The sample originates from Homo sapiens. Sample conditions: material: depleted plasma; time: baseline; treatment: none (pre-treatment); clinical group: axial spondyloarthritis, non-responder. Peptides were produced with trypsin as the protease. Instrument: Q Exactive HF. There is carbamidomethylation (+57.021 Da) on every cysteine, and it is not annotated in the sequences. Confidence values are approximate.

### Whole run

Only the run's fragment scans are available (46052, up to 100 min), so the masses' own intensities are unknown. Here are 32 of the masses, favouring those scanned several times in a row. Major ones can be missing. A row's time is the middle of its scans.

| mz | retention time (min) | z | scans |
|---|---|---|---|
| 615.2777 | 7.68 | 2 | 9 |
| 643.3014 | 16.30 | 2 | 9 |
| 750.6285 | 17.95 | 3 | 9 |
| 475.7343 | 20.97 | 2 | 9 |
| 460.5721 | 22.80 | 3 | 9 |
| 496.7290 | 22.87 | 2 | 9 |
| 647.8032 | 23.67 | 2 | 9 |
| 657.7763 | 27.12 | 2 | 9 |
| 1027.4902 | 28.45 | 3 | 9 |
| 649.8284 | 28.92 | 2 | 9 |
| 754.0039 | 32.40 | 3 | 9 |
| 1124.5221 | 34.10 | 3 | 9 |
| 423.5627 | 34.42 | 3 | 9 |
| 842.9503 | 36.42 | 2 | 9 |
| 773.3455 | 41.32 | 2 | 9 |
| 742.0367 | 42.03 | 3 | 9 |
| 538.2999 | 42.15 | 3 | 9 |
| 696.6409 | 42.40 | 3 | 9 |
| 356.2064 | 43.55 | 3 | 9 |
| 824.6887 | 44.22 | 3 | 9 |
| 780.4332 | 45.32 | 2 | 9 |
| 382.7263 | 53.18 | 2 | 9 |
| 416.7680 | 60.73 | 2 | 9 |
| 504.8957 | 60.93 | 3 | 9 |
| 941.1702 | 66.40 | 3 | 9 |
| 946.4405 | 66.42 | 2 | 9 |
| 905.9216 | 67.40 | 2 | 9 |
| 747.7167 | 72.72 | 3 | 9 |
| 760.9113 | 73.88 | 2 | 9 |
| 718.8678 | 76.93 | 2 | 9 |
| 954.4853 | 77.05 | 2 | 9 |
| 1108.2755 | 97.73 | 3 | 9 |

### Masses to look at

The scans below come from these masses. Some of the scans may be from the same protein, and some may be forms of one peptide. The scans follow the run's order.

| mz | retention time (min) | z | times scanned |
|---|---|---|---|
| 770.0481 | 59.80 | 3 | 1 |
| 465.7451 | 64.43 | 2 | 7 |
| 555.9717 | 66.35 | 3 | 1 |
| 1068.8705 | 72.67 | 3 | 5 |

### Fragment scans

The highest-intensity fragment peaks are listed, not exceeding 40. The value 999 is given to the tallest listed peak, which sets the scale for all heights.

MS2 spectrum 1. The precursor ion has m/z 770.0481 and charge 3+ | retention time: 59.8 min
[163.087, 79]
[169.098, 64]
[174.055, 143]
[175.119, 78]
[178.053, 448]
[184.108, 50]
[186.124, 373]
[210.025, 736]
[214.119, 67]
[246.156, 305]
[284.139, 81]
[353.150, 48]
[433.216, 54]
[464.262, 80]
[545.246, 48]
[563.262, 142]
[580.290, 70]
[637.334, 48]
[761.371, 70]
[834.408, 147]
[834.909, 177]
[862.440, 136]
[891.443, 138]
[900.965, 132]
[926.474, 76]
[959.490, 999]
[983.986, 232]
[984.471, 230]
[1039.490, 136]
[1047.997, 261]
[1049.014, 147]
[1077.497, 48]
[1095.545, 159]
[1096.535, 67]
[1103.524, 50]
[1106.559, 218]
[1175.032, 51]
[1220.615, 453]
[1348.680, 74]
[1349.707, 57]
Assignments: y(1)+ (175.119); y(2)+ (246.156); y(15)++ (834.408); y(17)++ (926.474); y(18)++ (983.986); b(2)+ (214.119); y(19)-NH3++ (1039.490); a(2)+ (186.124); y(15)++ isotope (834.909)
Candidates, best first:
1) NVQDAIADAEQ(deam)RGEHALKDAR (confidence 70%)
From: Keratin, type II cytoskeletal 2 epidermal (KRT2, P35908) (or a close relative), a common contaminant, if the peptide is right

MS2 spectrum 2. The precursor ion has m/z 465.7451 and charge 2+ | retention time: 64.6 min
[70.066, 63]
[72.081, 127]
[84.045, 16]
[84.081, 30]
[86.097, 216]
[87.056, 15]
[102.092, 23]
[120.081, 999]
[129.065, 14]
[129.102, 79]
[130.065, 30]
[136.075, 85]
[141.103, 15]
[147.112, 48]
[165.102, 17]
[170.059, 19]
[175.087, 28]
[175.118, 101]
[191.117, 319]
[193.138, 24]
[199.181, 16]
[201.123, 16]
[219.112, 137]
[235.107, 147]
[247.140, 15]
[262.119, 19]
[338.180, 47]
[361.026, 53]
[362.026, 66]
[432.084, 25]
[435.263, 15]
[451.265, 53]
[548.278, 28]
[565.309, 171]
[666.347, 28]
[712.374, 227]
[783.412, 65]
Assignments: y(1)+ (175.118); y(2)+ (338.180); y(3)+ (451.265); y(4)+ (565.309); y(5)+ (712.374); y(6)+ (783.412); b(2)+ (219.112); y(4)-NH3+ (548.278); a(2)+ (191.117); int(FN) (262.119); imm. L/I (86.097); imm. N (87.056); imm. F (120.081); imm. Y (136.075)
Candidates, best first:
1) FAFNLYR (confidence 99%)
From: Heparin cofactor 2 (SERPIND1, P05546) (or a close relative)

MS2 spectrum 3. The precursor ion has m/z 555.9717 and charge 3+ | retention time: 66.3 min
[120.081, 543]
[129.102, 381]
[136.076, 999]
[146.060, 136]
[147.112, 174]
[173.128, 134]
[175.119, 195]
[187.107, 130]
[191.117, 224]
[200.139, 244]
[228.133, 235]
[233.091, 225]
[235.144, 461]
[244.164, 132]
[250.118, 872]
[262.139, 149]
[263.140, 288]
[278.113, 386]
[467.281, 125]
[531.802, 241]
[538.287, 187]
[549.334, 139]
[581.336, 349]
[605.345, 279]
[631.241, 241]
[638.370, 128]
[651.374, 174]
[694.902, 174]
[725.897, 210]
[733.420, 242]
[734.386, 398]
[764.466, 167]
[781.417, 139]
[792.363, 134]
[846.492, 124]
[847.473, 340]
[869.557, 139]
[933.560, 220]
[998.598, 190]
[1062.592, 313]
Assignments: y(1)+ (175.119); y(5)+ (605.345); y(8)+ (933.560); y(8)++ (467.281); y(9)+ (1062.592); y(9)++ (531.802); y(10)++ (581.336); y(12)++ (694.902); b(2)+ (278.113); y(8)-CH4SO+ (869.557); y(9)-CH4SO+ (998.598); y(10)-CH4SO++ (549.334); a(2)+ (250.118); imm. Y (136.076)
Candidates, best first:
1) NYNLVESLKLM(ox)GIR (confidence 90%)
From: Heparin cofactor 2 (SERPIND1, P05546)

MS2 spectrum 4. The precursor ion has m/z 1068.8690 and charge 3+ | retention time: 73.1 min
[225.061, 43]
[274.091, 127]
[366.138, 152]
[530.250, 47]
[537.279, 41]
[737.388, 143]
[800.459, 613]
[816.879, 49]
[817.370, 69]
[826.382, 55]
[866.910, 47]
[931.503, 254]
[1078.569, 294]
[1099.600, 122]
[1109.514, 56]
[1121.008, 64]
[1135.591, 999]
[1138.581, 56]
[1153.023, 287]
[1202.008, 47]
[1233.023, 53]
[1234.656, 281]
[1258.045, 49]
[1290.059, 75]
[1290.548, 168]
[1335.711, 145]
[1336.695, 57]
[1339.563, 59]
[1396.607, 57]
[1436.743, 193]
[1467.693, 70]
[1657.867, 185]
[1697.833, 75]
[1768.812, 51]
Assignments: y(7)+ (800.459); y(8)+ (931.503); y(9)+ (1078.569); y(10)+ (1135.591); y(11)+ (1234.656); y(12)+ (1335.711); y(13)+ (1436.743); b(5)+ (537.279); b(7)+ (737.388); b(10)+ (1109.514); b(13)+ (1396.607); b(14)+ (1467.693); b(17)+ (1768.812); b(16)-H2O++ (826.382)
Candidates, best first:
1) HQGTITVNEEGTQ(deam)ATTVTTVGFMPLSTQVR (confidence 45%)
2) HQGTITVNEEGTQATTVTTVGFMPLSTQVR selected as M+1 (confidence 40%)
The extra dalton could be deamidation or an isotope peak.
From: Heparin cofactor 2 (SERPIND1, P05546)

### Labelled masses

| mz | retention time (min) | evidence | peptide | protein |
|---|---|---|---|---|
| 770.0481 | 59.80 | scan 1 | NVQDAIADAEQ(deam)RGEHALKDAR (uncertain) | KRT2 (or a close relative), a contaminant, if the peptide is right |
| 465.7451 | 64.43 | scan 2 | FAFNLYR | SERPIND1 (or a close relative) |
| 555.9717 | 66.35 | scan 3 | NYNLVESLKLM(ox)GIR | SERPIND1 |
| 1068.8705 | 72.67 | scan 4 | HQGTITVNEEGTQ(deam)ATTVTTVGFMPLSTQVR (uncertain) | SERPIND1 |

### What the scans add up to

- Scans 2, 3 and 4: 3 peptides of Heparin cofactor 2 (SERPIND1, P05546). These scans cover residues 133-139, 402-415 and 439-468 of its 499 residues. 1 of the peptides could also come from a close relative.